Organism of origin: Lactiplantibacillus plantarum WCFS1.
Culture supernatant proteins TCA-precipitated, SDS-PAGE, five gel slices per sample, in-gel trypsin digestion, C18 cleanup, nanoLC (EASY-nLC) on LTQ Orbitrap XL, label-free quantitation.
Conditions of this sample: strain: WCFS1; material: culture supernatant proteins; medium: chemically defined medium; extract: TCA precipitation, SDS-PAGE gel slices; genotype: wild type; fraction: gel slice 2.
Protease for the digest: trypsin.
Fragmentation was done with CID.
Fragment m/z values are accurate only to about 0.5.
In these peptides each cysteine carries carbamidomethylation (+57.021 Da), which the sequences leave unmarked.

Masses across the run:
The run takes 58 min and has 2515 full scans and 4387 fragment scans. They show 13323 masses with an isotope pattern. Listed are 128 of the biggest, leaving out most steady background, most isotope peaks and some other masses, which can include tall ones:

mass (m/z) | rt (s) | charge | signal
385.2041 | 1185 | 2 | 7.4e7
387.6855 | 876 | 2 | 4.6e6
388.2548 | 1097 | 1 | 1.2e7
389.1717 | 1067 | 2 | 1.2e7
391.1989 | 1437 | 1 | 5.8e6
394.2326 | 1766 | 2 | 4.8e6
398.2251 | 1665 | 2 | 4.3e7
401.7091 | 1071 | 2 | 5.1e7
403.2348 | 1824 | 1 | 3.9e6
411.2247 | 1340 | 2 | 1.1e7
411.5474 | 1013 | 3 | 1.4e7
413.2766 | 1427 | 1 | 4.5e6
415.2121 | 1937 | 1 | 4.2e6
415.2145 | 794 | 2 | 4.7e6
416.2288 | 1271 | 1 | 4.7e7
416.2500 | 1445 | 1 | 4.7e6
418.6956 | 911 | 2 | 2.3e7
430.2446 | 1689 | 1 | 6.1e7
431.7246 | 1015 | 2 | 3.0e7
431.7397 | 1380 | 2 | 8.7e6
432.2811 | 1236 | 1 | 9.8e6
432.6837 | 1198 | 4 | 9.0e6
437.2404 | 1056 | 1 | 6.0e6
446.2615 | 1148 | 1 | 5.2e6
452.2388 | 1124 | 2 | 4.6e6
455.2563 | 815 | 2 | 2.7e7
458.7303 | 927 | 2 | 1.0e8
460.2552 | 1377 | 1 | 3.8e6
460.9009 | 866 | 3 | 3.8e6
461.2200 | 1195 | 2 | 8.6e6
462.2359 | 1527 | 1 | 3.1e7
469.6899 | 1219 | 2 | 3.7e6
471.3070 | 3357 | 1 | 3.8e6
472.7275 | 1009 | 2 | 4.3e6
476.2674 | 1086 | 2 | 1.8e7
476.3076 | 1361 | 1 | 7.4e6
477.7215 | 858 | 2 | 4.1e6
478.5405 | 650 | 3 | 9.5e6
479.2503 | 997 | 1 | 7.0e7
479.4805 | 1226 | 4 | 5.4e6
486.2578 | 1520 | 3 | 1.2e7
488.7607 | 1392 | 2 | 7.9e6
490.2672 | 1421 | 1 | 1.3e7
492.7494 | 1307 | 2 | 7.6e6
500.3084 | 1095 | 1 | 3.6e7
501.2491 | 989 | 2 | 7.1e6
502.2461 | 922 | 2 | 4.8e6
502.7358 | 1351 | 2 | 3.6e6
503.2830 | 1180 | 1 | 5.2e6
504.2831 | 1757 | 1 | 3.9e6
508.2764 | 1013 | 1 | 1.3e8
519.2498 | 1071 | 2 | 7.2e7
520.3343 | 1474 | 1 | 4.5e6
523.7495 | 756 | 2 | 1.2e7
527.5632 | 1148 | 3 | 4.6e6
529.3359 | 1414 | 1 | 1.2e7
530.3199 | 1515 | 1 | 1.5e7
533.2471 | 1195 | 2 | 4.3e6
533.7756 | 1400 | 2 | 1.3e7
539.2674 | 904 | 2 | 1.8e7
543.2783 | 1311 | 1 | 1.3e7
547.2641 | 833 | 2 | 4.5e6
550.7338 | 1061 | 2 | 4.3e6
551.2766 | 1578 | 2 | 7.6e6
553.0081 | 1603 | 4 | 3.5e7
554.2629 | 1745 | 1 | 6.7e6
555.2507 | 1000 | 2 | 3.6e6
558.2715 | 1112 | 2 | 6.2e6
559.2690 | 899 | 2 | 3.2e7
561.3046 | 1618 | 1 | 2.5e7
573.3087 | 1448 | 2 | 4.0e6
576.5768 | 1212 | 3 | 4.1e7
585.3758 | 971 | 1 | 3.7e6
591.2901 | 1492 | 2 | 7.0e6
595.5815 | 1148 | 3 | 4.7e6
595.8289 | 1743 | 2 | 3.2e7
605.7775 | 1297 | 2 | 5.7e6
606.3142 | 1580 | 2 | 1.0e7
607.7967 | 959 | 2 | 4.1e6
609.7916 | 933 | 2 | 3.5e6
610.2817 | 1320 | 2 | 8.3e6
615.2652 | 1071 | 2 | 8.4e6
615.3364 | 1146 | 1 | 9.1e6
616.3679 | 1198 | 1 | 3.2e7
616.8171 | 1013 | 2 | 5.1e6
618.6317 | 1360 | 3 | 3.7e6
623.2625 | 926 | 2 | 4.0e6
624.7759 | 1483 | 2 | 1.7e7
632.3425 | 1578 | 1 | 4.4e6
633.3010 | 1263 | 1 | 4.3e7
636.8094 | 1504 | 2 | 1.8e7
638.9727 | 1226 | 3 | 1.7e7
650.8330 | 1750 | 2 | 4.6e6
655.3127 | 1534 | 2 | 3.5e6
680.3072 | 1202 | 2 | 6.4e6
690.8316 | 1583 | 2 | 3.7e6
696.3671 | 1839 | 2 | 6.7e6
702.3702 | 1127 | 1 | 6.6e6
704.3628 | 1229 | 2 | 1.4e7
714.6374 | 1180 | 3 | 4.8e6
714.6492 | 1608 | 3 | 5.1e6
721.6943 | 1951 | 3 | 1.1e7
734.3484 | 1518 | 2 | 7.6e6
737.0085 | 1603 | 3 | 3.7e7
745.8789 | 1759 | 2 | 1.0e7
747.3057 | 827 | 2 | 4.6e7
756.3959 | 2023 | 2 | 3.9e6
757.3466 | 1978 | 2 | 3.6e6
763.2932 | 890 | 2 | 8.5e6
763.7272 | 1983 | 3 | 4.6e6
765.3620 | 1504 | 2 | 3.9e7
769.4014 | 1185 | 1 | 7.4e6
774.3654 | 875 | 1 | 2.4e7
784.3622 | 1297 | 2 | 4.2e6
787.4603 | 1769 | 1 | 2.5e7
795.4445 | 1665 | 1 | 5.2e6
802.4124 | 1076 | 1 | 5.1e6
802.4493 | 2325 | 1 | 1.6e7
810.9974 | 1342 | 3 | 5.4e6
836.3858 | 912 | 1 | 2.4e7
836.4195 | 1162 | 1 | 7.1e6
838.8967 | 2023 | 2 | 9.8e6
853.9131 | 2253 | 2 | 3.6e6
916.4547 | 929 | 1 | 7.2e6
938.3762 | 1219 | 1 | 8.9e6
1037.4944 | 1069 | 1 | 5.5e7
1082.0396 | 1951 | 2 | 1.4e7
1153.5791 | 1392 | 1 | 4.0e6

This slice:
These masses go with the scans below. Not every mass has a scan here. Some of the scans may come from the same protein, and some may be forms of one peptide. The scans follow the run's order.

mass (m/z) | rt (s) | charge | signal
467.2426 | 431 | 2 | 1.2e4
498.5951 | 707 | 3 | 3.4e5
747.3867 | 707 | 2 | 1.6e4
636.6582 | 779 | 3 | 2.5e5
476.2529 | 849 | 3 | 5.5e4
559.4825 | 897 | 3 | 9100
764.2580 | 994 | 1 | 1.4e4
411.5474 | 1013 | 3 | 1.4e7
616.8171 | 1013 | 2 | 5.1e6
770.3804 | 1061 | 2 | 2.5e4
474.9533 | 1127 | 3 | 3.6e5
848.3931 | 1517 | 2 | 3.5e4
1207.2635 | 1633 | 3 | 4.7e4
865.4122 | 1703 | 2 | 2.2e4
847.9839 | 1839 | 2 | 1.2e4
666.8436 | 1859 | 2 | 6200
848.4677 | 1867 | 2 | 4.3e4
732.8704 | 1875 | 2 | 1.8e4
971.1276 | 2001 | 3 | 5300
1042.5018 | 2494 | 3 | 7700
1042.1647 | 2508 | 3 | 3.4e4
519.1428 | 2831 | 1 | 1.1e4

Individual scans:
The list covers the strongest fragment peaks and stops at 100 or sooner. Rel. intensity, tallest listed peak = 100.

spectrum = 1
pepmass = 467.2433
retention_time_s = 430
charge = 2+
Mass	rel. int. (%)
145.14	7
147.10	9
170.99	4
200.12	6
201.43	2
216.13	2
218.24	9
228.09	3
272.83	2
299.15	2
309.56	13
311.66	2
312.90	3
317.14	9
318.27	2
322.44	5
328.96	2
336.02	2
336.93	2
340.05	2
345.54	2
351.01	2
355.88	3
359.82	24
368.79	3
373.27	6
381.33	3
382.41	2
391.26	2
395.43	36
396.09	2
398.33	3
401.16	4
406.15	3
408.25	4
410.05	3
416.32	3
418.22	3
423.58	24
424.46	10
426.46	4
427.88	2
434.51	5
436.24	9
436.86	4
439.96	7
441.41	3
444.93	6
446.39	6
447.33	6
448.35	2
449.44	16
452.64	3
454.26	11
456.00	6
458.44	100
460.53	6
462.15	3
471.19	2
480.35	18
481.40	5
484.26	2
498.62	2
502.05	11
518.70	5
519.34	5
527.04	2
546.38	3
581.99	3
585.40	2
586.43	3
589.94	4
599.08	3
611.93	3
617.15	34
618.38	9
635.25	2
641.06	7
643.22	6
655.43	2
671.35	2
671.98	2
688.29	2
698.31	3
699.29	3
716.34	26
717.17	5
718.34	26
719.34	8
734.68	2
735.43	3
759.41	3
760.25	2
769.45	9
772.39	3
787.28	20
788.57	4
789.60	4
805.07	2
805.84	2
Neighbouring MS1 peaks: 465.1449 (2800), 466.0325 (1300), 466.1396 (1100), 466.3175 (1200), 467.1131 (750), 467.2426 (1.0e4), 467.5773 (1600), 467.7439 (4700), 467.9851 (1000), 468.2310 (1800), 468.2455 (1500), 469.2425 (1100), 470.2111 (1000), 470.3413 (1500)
ID: SGATHYVAK
Match confidence: 99%
Next best: none close
Identified fragments:
mz,ion
147.10,y1
218.24,y2
480.35,y4
718.34,y6
359.82,y6++
395.43,y7++
423.58,y8++
145.14,b2
454.26,b5
716.34,b7
787.28,b8
772.39,y7-NH3
436.24,b5-H2O
698.31,b7-H2O
769.45,b8-H2O
309.56,y5++ or b6++
317.14,y3 or b4
617.15,y5 or b6
458.44,precursor-H2O++
481.40,y4 13C
717.17,b7 13C
719.34,y6 13C

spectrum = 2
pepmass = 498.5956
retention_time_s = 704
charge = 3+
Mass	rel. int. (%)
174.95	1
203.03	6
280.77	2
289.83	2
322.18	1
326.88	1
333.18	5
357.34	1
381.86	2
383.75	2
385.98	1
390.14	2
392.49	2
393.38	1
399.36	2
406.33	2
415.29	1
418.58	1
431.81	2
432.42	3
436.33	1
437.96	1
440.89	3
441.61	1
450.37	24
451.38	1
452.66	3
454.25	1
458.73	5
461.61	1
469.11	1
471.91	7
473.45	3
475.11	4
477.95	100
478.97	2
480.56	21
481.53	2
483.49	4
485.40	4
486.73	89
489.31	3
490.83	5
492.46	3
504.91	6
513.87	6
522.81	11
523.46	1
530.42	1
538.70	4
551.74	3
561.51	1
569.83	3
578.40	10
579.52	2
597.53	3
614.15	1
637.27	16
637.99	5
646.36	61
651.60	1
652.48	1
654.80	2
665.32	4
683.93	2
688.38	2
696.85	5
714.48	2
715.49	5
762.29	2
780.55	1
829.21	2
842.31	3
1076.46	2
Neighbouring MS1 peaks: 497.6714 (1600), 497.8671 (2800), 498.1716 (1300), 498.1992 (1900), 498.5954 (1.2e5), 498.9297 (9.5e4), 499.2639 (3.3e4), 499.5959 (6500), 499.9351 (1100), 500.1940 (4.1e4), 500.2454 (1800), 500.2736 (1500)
ID: TTSKPVTNSQGAFR
Match confidence: 99%
Next best: none close
Identified fragments:
mz,ion
450.37,y4
578.40,y5
289.83,y5++
665.32,y6
440.89,y8++
646.36,y12++
696.85,y13++
203.03,b2
715.49,b7
458.73,b9++
522.81,b10++
637.27,y12-H2O++
451.38,y4 13C
579.52,y5 13C

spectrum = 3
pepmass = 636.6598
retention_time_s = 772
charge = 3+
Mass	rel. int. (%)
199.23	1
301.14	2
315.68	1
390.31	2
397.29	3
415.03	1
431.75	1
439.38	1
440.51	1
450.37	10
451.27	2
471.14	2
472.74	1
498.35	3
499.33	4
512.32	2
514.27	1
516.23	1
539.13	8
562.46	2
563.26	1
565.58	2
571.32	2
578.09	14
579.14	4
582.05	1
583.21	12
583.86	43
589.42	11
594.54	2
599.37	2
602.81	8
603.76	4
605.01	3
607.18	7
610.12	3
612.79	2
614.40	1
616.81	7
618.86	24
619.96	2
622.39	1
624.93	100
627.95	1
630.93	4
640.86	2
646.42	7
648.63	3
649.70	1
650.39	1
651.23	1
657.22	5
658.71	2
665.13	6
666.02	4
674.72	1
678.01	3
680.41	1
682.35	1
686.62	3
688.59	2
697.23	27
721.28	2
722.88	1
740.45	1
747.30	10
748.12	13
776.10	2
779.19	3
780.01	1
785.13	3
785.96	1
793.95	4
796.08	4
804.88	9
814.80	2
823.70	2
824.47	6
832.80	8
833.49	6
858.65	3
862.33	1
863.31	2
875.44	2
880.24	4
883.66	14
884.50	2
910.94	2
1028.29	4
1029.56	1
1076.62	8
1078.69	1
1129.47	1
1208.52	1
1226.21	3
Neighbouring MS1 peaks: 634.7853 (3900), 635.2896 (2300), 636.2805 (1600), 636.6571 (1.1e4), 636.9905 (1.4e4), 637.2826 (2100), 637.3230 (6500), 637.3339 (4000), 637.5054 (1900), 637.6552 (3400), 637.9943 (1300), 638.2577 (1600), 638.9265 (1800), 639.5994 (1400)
Relative to scan 2, the neutral mass is about 414.19 Da heavier. The peaks in common include that scan's y4, y5, y6, y12++ and y13++.
ID: AATGNTTSKPVTNSQGAFR
Match confidence: 99%
Next best: none close
Identified fragments:
mz,ion
450.37,y4
578.09,y5
665.13,y6
779.19,y7
880.24,y8
1076.62,y10
602.81,y11++
646.42,y12++
697.23,y13++
747.30,y14++
804.88,y15++
832.80,y16++
883.66,y17++
589.42,y17+++
1028.29,b11
793.95,b17++
583.21,y17-H2O+++
451.27,y4 13C
579.14,y5 13C
780.01,y7 13C

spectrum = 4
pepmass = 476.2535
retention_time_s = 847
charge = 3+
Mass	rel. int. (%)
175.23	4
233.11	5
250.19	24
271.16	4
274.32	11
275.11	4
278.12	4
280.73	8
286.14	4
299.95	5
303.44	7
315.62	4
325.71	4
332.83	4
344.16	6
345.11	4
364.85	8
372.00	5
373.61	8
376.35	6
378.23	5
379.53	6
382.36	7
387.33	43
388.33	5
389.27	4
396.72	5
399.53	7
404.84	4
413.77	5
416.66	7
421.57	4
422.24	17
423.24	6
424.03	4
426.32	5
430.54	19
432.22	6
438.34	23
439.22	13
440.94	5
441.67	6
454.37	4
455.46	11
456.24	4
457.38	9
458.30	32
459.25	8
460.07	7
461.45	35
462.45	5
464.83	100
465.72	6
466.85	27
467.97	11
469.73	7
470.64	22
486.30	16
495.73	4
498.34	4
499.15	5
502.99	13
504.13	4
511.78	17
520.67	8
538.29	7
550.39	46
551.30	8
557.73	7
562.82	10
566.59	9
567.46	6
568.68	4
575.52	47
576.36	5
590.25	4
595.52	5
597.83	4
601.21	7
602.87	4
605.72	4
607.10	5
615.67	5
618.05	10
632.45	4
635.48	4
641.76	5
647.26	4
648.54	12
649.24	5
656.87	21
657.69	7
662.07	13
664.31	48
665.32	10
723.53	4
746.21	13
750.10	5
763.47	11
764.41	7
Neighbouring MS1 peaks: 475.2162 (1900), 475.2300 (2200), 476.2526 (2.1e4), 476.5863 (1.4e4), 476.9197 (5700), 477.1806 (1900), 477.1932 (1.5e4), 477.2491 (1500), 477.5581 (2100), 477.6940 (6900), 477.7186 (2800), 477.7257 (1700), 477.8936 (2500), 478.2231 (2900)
ID: NYKNDKNYLVR
Match confidence: 99%
Next best: none close
Identified fragments:
mz,ion
175.23,y1
274.32,y2
387.33,y3
550.39,y4
664.31,y5
575.52,y9++
656.87,y10++
438.34,y10+++
278.12,b2
763.47,b6
618.05,b10-H2O++
250.19,a2
470.64,precursor-H2O+++
388.33,y3 13C
551.30,y4 13C
665.32,y5 13C
764.41,b6 13C

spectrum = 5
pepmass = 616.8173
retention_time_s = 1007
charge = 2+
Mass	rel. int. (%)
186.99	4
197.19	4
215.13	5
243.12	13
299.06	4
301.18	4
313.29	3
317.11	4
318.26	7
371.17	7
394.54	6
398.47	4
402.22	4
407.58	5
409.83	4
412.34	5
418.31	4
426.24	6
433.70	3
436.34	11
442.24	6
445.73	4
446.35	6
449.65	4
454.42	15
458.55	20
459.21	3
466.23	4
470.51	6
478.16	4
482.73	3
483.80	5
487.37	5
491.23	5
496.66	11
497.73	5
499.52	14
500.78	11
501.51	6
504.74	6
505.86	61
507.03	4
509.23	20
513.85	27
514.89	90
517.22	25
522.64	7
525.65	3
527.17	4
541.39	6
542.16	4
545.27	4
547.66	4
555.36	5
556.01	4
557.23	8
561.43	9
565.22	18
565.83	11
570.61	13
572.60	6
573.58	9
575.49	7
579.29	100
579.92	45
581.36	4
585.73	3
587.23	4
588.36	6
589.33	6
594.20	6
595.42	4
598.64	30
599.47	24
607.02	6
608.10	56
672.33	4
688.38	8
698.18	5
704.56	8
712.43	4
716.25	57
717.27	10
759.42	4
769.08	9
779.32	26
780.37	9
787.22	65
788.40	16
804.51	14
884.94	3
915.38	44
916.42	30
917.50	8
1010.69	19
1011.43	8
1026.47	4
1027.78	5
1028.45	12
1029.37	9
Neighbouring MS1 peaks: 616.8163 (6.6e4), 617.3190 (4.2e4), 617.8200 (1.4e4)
Compared with scan 1, this peptide measures about 299.15 Da heavier. Shared peaks include scan 1's b7 and b8. Shifted by that mass, divided by the ion's charge: scan 1's y2 to 517.22 (y5 here), y4 to 779.32 (y7 here), y6++ to 509.23 (y9++ here).
ID: SGATHYVAKLEG
Match confidence: 99%
Next best: none close
Identified fragments:
mz,ion
517.22,y5
779.32,y7
916.42,y8
509.23,y9++
317.11,b4
716.25,b7
787.22,b8
915.38,b9
1028.45,b10
514.89,b10++
579.29,b11++
186.99,y2-H2O
299.06,b4-H2O
698.18,b7-H2O
1011.43,b10-NH3
608.10,precursor-H2O++
717.27,b7 13C
780.37,y7 13C
788.40,b8 13C
917.50,y8 13C
1029.37,b10 13C

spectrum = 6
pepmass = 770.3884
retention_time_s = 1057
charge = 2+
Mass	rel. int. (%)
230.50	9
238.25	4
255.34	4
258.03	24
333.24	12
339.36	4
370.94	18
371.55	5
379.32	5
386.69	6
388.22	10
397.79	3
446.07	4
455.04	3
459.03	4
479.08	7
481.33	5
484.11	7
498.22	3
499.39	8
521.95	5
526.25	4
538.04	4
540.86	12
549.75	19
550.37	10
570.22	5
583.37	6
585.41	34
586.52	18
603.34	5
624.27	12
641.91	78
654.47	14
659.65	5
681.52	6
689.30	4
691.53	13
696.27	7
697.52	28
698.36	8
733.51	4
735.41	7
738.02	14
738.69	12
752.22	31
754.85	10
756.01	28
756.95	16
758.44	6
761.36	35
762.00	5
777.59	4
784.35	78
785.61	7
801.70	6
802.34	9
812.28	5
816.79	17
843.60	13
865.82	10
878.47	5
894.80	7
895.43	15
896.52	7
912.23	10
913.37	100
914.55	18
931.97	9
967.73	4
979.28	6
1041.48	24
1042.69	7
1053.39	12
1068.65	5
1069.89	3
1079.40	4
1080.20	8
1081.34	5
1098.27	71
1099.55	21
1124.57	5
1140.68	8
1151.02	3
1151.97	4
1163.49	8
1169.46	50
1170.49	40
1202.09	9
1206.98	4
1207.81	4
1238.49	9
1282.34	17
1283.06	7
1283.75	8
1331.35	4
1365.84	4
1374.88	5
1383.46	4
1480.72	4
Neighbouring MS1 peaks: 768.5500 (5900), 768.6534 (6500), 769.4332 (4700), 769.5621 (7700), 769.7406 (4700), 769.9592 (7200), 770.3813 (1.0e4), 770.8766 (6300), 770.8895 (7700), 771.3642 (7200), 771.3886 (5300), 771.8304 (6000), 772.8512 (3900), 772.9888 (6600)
ID: AWIAGKESGGSYSAR
Match confidence: 99%
Next best: none close
Identified fragments:
mz,ion
333.24,y3
583.37,y5
784.35,y8
913.37,y9
1041.48,y10
1098.27,y11
549.75,y11++
1169.46,y12
585.41,y12++
1282.34,y13
641.91,y13++
258.03,b2
370.94,b3
499.39,b5
843.60,b8
540.86,y11-H2O++
481.33,b5-H2O
761.36,precursor-H2O++
914.55,y9 13C
1170.49,y12 13C

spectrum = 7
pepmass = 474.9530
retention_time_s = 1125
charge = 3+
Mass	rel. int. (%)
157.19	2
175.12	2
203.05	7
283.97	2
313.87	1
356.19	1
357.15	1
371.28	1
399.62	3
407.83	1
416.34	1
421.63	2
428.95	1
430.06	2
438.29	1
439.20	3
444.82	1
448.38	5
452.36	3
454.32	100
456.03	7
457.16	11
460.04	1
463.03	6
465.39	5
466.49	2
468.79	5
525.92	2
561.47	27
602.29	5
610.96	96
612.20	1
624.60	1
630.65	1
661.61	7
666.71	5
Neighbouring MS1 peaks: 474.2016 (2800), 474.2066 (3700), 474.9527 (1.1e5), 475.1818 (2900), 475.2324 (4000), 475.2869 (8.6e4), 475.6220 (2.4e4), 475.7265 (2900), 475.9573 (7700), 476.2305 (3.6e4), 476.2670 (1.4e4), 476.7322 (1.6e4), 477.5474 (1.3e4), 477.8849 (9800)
ID: TTVAAVQKLNHLK
Match confidence: 85%
Next best: none close
Identified fragments:
mz,ion
525.92,y9++
561.47,y10++
610.96,y11++
661.61,y12++
203.05,b2
457.16,b9++

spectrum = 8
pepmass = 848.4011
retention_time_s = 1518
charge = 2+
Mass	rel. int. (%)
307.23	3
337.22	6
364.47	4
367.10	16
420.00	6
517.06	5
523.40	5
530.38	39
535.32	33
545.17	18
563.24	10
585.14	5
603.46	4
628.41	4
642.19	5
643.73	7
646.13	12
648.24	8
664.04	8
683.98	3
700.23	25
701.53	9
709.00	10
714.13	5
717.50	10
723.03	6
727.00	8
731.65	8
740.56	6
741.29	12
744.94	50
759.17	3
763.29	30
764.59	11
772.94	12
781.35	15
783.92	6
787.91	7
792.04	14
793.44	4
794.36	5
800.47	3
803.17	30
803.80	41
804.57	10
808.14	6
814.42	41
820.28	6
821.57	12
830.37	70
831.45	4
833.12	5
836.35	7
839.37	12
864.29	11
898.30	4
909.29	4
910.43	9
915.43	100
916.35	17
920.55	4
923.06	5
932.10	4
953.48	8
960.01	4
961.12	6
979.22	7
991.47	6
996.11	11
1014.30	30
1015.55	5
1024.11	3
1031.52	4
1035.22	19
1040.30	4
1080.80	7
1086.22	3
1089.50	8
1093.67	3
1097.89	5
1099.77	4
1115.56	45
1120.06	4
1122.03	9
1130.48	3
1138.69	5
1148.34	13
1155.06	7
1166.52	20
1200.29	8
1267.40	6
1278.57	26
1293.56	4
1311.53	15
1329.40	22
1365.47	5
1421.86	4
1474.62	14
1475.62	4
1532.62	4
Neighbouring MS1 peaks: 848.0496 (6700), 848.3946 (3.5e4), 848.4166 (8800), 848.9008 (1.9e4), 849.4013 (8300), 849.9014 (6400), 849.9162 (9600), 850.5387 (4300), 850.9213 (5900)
ID: ESGGSYTVTNGIYYGK
Match confidence: 99%
Next best: none close
Identified fragments:
mz,ion
367.10,y3
530.38,y4
700.23,y6
814.42,y7
915.43,y8
1115.56,y10
1278.57,y11
783.92,y15++
781.35,b8
1166.52,b12
563.24,b6-H2O
763.29,b8-H2O
864.29,b9-H2O
1311.53,b13-H2O
1474.62,b14-H2O
1532.62,b15-NH3
839.37,precursor-H2O++
916.35,y8 13C

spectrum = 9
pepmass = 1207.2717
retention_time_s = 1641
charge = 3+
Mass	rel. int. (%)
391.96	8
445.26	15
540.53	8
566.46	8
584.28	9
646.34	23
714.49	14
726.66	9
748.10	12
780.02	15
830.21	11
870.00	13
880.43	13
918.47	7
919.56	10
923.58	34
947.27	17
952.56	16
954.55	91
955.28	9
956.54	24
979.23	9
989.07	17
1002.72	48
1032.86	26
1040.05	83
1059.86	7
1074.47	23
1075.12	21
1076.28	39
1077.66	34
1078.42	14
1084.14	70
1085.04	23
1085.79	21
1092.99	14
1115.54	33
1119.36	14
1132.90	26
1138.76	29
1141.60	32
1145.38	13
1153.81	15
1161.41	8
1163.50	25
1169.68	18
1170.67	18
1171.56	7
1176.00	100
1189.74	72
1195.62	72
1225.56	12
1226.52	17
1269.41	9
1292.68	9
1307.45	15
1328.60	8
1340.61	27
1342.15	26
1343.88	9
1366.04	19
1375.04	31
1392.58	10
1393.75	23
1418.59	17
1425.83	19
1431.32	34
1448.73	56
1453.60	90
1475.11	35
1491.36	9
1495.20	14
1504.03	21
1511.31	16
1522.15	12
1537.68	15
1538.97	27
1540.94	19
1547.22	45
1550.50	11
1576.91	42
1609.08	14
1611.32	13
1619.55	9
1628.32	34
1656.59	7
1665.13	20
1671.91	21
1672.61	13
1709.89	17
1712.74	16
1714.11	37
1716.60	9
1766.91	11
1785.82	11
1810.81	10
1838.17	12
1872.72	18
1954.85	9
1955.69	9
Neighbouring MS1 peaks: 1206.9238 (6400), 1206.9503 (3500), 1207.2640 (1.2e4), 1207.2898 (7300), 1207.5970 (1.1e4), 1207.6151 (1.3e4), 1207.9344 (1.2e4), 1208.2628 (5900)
ID: YLSYSGAQHYVAISGN[+0.9840]AATGNTTSKPVTNSQGAFR
Match confidence: 30%
Next best: YLSYSGAQHYVAISGNAATGNTTSKPVTN[+0.9840]SQGAFR - 20%; YLSYSGAQHYVAISGNAATGN[+0.9840]TTSKPVTNSQGAFR - 15%; YLSYSGAQHYVAISGNAATGNTTSKPVTNSQ[+0.9840]GAFR - 10%
The site of the modification is ambiguous.
Identified fragments (best match):
mz,ion
880.43,y8
1076.28,y10
646.34,y12++
1392.58,y13
954.55,y19++
1084.14,y22++
1176.00,y24++
1225.56,y25++
1307.45,y26++
1475.11,y29++
1504.03,y30++
1547.22,y31++
1672.61,y33++
1115.54,y33+++
1269.41,b11
1340.61,b12
1453.60,b13
1712.74,b16
1522.15,b30++
1075.12,y22-H2O++
1576.91,b31-H2O++

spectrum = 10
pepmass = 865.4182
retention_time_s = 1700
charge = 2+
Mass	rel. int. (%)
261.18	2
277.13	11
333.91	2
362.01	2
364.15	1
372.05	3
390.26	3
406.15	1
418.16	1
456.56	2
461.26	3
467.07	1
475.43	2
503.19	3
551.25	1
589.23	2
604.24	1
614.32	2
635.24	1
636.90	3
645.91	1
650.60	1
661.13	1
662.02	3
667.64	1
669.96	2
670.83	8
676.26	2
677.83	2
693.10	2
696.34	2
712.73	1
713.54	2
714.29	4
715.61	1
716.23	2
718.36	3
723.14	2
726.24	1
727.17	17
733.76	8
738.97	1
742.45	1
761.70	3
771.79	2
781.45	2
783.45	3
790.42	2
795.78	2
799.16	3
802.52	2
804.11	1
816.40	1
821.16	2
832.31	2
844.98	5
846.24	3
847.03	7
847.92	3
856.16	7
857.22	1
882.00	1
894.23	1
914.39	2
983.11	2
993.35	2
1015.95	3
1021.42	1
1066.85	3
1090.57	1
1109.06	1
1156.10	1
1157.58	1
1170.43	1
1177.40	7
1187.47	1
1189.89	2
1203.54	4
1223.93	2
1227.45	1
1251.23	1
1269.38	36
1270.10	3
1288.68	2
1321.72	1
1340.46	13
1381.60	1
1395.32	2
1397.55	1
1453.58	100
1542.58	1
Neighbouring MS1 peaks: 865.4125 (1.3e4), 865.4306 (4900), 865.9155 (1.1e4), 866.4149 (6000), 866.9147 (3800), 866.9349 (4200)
ID: YLSYSGAQHYVAISGN
Match confidence: 99%
Next best: none close
Identified fragments:
mz,ion
390.26,y4
461.26,y5
723.14,y7
1203.54,y12
1453.58,y14
614.32,b5
1269.38,b11
1340.46,b12
670.83,b12++
372.05,y4-H2O
714.29,a7
277.13,y3 or b2
727.17,y14++ or b13++

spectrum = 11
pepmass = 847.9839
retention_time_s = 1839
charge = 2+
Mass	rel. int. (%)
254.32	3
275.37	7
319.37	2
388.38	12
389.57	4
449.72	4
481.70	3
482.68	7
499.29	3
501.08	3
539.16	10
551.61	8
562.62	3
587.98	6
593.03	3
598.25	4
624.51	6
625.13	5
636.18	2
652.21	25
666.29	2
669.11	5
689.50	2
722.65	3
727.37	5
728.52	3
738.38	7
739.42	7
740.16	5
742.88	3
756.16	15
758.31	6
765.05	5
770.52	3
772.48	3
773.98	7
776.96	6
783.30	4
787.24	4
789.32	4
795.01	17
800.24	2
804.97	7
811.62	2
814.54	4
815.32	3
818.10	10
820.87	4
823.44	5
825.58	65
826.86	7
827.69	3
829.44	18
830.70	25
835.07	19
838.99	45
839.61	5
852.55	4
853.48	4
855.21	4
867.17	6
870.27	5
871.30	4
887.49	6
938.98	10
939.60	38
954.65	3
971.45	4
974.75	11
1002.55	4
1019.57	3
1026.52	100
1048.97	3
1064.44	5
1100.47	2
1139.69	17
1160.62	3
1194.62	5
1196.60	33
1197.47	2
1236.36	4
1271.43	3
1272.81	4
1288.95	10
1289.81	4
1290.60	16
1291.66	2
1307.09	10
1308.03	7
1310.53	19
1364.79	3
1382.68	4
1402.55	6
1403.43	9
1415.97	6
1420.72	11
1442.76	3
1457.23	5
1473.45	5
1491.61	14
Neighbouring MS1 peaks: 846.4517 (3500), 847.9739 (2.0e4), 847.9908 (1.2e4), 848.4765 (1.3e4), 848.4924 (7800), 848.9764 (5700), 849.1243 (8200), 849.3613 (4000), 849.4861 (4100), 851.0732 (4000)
ID: IAEANGLSNPNLIIAGK
Match confidence: 99%
Next best: none close
Identified fragments:
mz,ion
388.38,y4
825.58,y8
939.60,y9
1026.52,y10
1139.69,y11
1196.60,y12
1310.53,y13
499.29,b5
870.27,b9
1194.62,b12
1420.72,b14
1491.61,b15
1364.79,y14-NH3
539.16,b6-NH3
652.21,b7-NH3
738.38,b8-H2O
853.48,b9-NH3
1064.44,b11-NH3
1290.60,b13-NH3
756.16,b8 or y15++
838.99,precursor-H2O++
389.57,y4 13C
871.30,b9 13C
1197.47,y12 13C
1291.66,b13-NH3 13C

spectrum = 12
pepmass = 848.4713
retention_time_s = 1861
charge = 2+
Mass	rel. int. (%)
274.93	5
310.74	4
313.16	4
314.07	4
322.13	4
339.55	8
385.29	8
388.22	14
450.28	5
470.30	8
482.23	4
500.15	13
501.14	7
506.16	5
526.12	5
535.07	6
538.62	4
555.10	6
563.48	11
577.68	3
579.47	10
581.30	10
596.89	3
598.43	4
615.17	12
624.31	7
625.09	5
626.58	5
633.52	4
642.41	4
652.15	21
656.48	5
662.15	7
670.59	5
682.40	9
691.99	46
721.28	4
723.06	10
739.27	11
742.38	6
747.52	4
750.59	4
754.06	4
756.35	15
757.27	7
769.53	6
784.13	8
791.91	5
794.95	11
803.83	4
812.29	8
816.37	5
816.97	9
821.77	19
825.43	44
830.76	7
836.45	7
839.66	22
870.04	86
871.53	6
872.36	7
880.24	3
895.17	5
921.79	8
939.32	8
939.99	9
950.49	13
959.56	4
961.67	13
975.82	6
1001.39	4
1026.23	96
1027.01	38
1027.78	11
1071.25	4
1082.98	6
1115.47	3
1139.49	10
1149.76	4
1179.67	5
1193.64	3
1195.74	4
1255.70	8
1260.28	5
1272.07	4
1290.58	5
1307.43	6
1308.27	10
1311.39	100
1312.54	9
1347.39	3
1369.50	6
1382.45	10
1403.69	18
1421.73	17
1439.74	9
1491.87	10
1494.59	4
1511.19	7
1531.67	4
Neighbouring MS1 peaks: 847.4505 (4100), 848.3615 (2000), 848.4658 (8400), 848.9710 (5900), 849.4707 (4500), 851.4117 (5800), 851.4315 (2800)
Against scan 11, this peptide measures about 0.97 Da heavier. The peaks in common include that scan's y4, y8, y9, y10 and y11.
ID: IAEAN[+0.9840]GLSNPNLIIAGK
Match confidence: 99%
Next best: none close
Identified fragments:
mz,ion
274.93,y3
388.22,y4
825.43,y8
939.32,y9
470.30,y9++
1026.23,y10
1139.49,y11
1311.39,y13
1382.45,y14
691.99,y14++
756.35,y15++
385.29,b4
500.15,b5
871.53,b9
1421.73,b14
1179.67,y12-NH3
482.23,b5-H2O
652.15,b7-H2O
739.27,b8-H2O
950.49,b10-H2O
1290.58,b13-H2O
1403.69,b14-H2O
1531.67,b16-H2O
642.41,a7
839.66,precursor-H2O++
1312.54,y13 13C

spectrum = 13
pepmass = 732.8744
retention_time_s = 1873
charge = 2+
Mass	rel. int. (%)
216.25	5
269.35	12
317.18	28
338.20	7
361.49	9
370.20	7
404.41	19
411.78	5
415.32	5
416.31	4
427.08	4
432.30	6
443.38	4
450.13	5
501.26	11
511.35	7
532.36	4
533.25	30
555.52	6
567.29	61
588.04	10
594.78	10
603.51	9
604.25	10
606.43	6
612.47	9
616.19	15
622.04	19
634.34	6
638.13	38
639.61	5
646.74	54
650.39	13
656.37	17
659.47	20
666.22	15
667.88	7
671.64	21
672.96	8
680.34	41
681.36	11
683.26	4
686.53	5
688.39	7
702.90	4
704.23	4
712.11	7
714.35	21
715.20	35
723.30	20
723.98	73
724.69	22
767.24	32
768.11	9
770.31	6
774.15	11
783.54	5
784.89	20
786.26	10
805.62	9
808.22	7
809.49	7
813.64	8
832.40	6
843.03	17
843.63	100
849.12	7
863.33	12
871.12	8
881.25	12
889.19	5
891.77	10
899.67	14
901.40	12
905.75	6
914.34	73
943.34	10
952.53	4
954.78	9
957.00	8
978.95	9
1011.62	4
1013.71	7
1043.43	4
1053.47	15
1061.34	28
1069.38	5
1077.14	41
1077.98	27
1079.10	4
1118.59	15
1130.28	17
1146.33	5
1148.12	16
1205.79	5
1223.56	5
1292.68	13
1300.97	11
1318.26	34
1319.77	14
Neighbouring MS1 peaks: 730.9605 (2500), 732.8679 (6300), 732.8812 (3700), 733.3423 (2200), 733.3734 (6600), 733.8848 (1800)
ID: TASQYAYLYSGIK
Match confidence: 99%
Next best: none close
Identified fragments:
mz,ion
317.18,y3
567.29,y5
680.34,y6
843.63,y7
914.34,y8
1077.14,y9
603.51,y10++
1292.68,y11
646.74,y11++
622.04,b6
1061.34,b9
1318.26,b12
370.20,b4-H2O
533.25,b5-H2O
604.25,b6-H2O
767.24,b7-H2O
881.25,b8-NH3
1043.43,b9-H2O
1130.28,b10-H2O
723.98,precursor-H2O++
681.36,y6 13C
768.11,b7-H2O 13C
1077.98,y9 13C

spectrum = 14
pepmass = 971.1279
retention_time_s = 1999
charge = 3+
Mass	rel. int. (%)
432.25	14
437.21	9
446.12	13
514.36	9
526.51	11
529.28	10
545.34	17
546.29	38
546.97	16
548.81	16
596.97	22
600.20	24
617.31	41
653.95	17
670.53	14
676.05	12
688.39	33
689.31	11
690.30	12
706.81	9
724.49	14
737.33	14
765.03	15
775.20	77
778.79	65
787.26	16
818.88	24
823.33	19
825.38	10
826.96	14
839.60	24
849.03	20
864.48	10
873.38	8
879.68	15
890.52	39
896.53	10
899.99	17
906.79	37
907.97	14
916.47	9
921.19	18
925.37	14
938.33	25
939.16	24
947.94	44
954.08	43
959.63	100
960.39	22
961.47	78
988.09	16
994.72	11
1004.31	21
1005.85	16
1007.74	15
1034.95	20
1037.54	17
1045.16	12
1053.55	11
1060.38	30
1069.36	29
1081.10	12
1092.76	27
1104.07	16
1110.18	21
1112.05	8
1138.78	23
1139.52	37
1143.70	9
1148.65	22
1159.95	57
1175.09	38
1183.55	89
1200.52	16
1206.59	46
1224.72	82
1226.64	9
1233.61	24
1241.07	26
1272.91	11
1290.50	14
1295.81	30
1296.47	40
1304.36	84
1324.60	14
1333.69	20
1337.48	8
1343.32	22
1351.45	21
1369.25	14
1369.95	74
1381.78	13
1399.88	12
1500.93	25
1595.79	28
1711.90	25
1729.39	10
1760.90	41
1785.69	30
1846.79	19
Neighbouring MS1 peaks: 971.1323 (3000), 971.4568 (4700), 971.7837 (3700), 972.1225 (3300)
ID: N[+0.9840]GQYIGKYQLSASYLNGDYSAANQER
Match confidence: 85%
Next best: none close
Identified fragments:
mz,ion
432.25,y3
546.29,y4
617.31,y5
688.39,y6
775.20,y7
938.33,y8
1337.48,y12
873.38,y16++
1139.52,y20++
1224.72,y22++
1369.95,y24++
925.37,b8
1324.60,b12
1069.36,b19++
1183.55,b22++
1241.07,b23++
1304.36,b24++
1369.25,b25++
529.28,y4-NH3
1295.81,b24-H2O++
1053.55,b9 or y9
689.31,y6 13C

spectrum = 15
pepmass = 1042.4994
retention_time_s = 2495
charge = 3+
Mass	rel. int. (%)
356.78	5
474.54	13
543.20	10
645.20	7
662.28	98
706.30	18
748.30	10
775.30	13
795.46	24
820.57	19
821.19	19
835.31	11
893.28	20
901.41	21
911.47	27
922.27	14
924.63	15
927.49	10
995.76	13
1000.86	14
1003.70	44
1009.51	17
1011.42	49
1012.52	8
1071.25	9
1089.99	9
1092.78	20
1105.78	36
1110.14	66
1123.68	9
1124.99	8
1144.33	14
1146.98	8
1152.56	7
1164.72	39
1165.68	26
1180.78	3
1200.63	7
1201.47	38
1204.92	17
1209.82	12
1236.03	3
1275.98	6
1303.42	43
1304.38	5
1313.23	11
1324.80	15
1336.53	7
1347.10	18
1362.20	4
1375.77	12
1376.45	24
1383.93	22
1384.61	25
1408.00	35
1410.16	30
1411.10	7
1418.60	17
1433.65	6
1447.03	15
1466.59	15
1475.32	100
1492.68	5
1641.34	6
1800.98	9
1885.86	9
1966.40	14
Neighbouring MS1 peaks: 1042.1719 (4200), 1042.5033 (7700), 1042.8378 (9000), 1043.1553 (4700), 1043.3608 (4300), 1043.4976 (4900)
ID: ASVVGEYNPGETVYYN[+0.9840]GTVQAEGYTWLR with an M+1 precursor
Match confidence: 75%
Next best: ASVVGEYNPGETVYYNGTVQAEGYTWLR with an M+2 precursor - 10%; ASVVGEYNPGETVYYNGTVQ[+0.9840]AEGYTWLR with an M+1 precursor - 5%
The extra dalton could be deamidation or an isotope peak.
Identified fragments (best match):
mz,ion
474.54,y3
795.46,y6
924.63,y7
995.76,y8
1123.68,y9
662.28,y11++
748.30,y13++
911.47,y15++
1011.42,y17++
1384.61,y24++
543.20,b6
706.30,b7
820.57,b8
1303.42,b13
1466.59,b14
901.41,b17++
1275.98,b24++
1375.77,y24-H2O++
1885.86,b18-NH3
1410.16,b26-H2O++
1304.38,b13 13C

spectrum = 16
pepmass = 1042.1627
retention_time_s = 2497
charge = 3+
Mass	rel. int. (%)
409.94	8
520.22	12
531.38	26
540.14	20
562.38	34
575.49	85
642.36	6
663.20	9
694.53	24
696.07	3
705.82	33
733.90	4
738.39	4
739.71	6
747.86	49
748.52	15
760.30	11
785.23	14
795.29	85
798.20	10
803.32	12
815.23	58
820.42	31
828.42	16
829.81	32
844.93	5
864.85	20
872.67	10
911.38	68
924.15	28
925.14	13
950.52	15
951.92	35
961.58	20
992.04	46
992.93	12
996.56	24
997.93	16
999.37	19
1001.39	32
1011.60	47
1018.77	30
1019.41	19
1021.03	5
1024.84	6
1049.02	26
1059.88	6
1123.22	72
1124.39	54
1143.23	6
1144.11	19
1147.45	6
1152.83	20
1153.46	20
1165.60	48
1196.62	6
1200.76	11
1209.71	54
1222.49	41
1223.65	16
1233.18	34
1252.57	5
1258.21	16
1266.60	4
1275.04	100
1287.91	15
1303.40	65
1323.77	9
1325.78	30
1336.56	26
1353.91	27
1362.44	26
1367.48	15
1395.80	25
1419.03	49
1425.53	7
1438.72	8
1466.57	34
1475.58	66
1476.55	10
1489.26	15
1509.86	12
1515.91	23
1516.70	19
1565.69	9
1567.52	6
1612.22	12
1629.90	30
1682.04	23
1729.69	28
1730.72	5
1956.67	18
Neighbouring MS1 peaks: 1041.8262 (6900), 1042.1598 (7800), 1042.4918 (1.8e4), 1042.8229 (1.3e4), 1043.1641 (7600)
ID: ASVVGEYNPGETVYYN[+0.9840]GTVQAEGYTWLR
Match confidence: 85%
Next best: none close
Identified fragments:
mz,ion
575.49,y4
738.39,y5
795.29,y6
924.15,y7
1123.22,y9
562.38,y9++
1222.49,y10
1323.77,y11
748.52,y13++
829.81,y14++
911.38,y15++
1011.60,y17++
1152.83,y20++
1209.71,y21++
820.42,b8
1303.40,b13
1466.57,b14
733.90,b14++
815.23,b15++
872.67,b16++
951.92,b18++
1001.39,b19++
1165.60,b22++
1325.78,b25++
1419.03,b26++
1475.58,b27++
1144.11,y20-H2O++
803.32,b8-NH3
1266.60,b24-H2O++
925.14,y7 13C
1124.39,y9 13C
1223.65,y10 13C

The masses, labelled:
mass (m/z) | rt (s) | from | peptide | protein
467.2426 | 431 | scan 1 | SGATHYVAK | acm2
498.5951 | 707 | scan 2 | TTSKPVTNSQGAFR | acm2
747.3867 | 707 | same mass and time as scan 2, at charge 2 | TTSKPVTNSQGAFR | acm2
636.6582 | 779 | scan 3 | AATGNTTSKPVTNSQGAFR | acm2
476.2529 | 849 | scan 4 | NYKNDKNYLVR | oppA
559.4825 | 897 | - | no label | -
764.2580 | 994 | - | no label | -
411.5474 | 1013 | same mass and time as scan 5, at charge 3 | SGATHYVAKLEG | acm2
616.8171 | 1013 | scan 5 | SGATHYVAKLEG | acm2
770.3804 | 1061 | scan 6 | AWIAGKESGGSYSAR | Putative cell wall hydrolase LytN (A0A1E3KPR1)
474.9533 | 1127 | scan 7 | TTVAAVQKLNHLK | Extracellular transglycosylase, with LysM peptidoglycan binding domain (F9URU9)
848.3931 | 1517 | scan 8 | ESGGSYTVTNGIYYGK | Extracellular transglycosylase, with LysM peptidoglycan binding domain (F9URU9)
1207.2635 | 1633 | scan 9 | YLSYSGAQHYVAISGN[+0.9840]AATGNTTSKPVTNSQGAFR (only a guess) | acm2, if the peptide is right
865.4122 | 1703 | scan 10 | YLSYSGAQHYVAISGN | acm2
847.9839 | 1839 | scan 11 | IAEANGLSNPNLIIAGK | Extracellular protein,gamma-D-glutamate-meso-diaminopimelate muropeptidase (F9UUA0)
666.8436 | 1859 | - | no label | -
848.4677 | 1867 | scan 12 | IAEAN[+0.9840]GLSNPNLIIAGK | Extracellular protein,gamma-D-glutamate-meso-diaminopimelate muropeptidase (F9UUA0)
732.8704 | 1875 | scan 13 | TASQYAYLYSGIK | oppA
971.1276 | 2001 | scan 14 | N[+0.9840]GQYIGKYQLSASYLNGDYSAANQER | Putative cell wall hydrolase LytN (A0A1E3KPR1)
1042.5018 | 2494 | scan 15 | ASVVGEYNPGETVYYN[+0.9840]GTVQAEGYTWLR with an M+1 precursor (uncertain) | acm2
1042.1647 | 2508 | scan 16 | ASVVGEYNPGETVYYN[+0.9840]GTVQAEGYTWLR | acm2
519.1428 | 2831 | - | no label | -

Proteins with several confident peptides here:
- Scans 1, 2, 3, 5, 10, 15 and 16: 6 peptides of Cell wall hydrolase/muramidase (acm2, F9URD9). These scans cover residues 693-727, 742-769 and 774-785 of its 785 residues. Scan 9 may belong here too.
- Scans 4 and 13: 2 peptides of Oligopeptide ABC transporter, substrate binding protein (oppA, F9UN51). These scans cover residues 127-139 and 275-285 of its 547 residues.
- Scans 6 and 14: 2 peptides of Putative cell wall hydrolase LytN (LPJSA22_03333, A0A1E3KPR1). These scans cover residues 172-212 of its 238 residues.
- Scans 7 and 8: 2 peptides of Extracellular transglycosylase, with LysM peptidoglycan binding domain (lp_2847, F9URU9). These scans cover residues 46-58 and 294-309 of its 354 residues.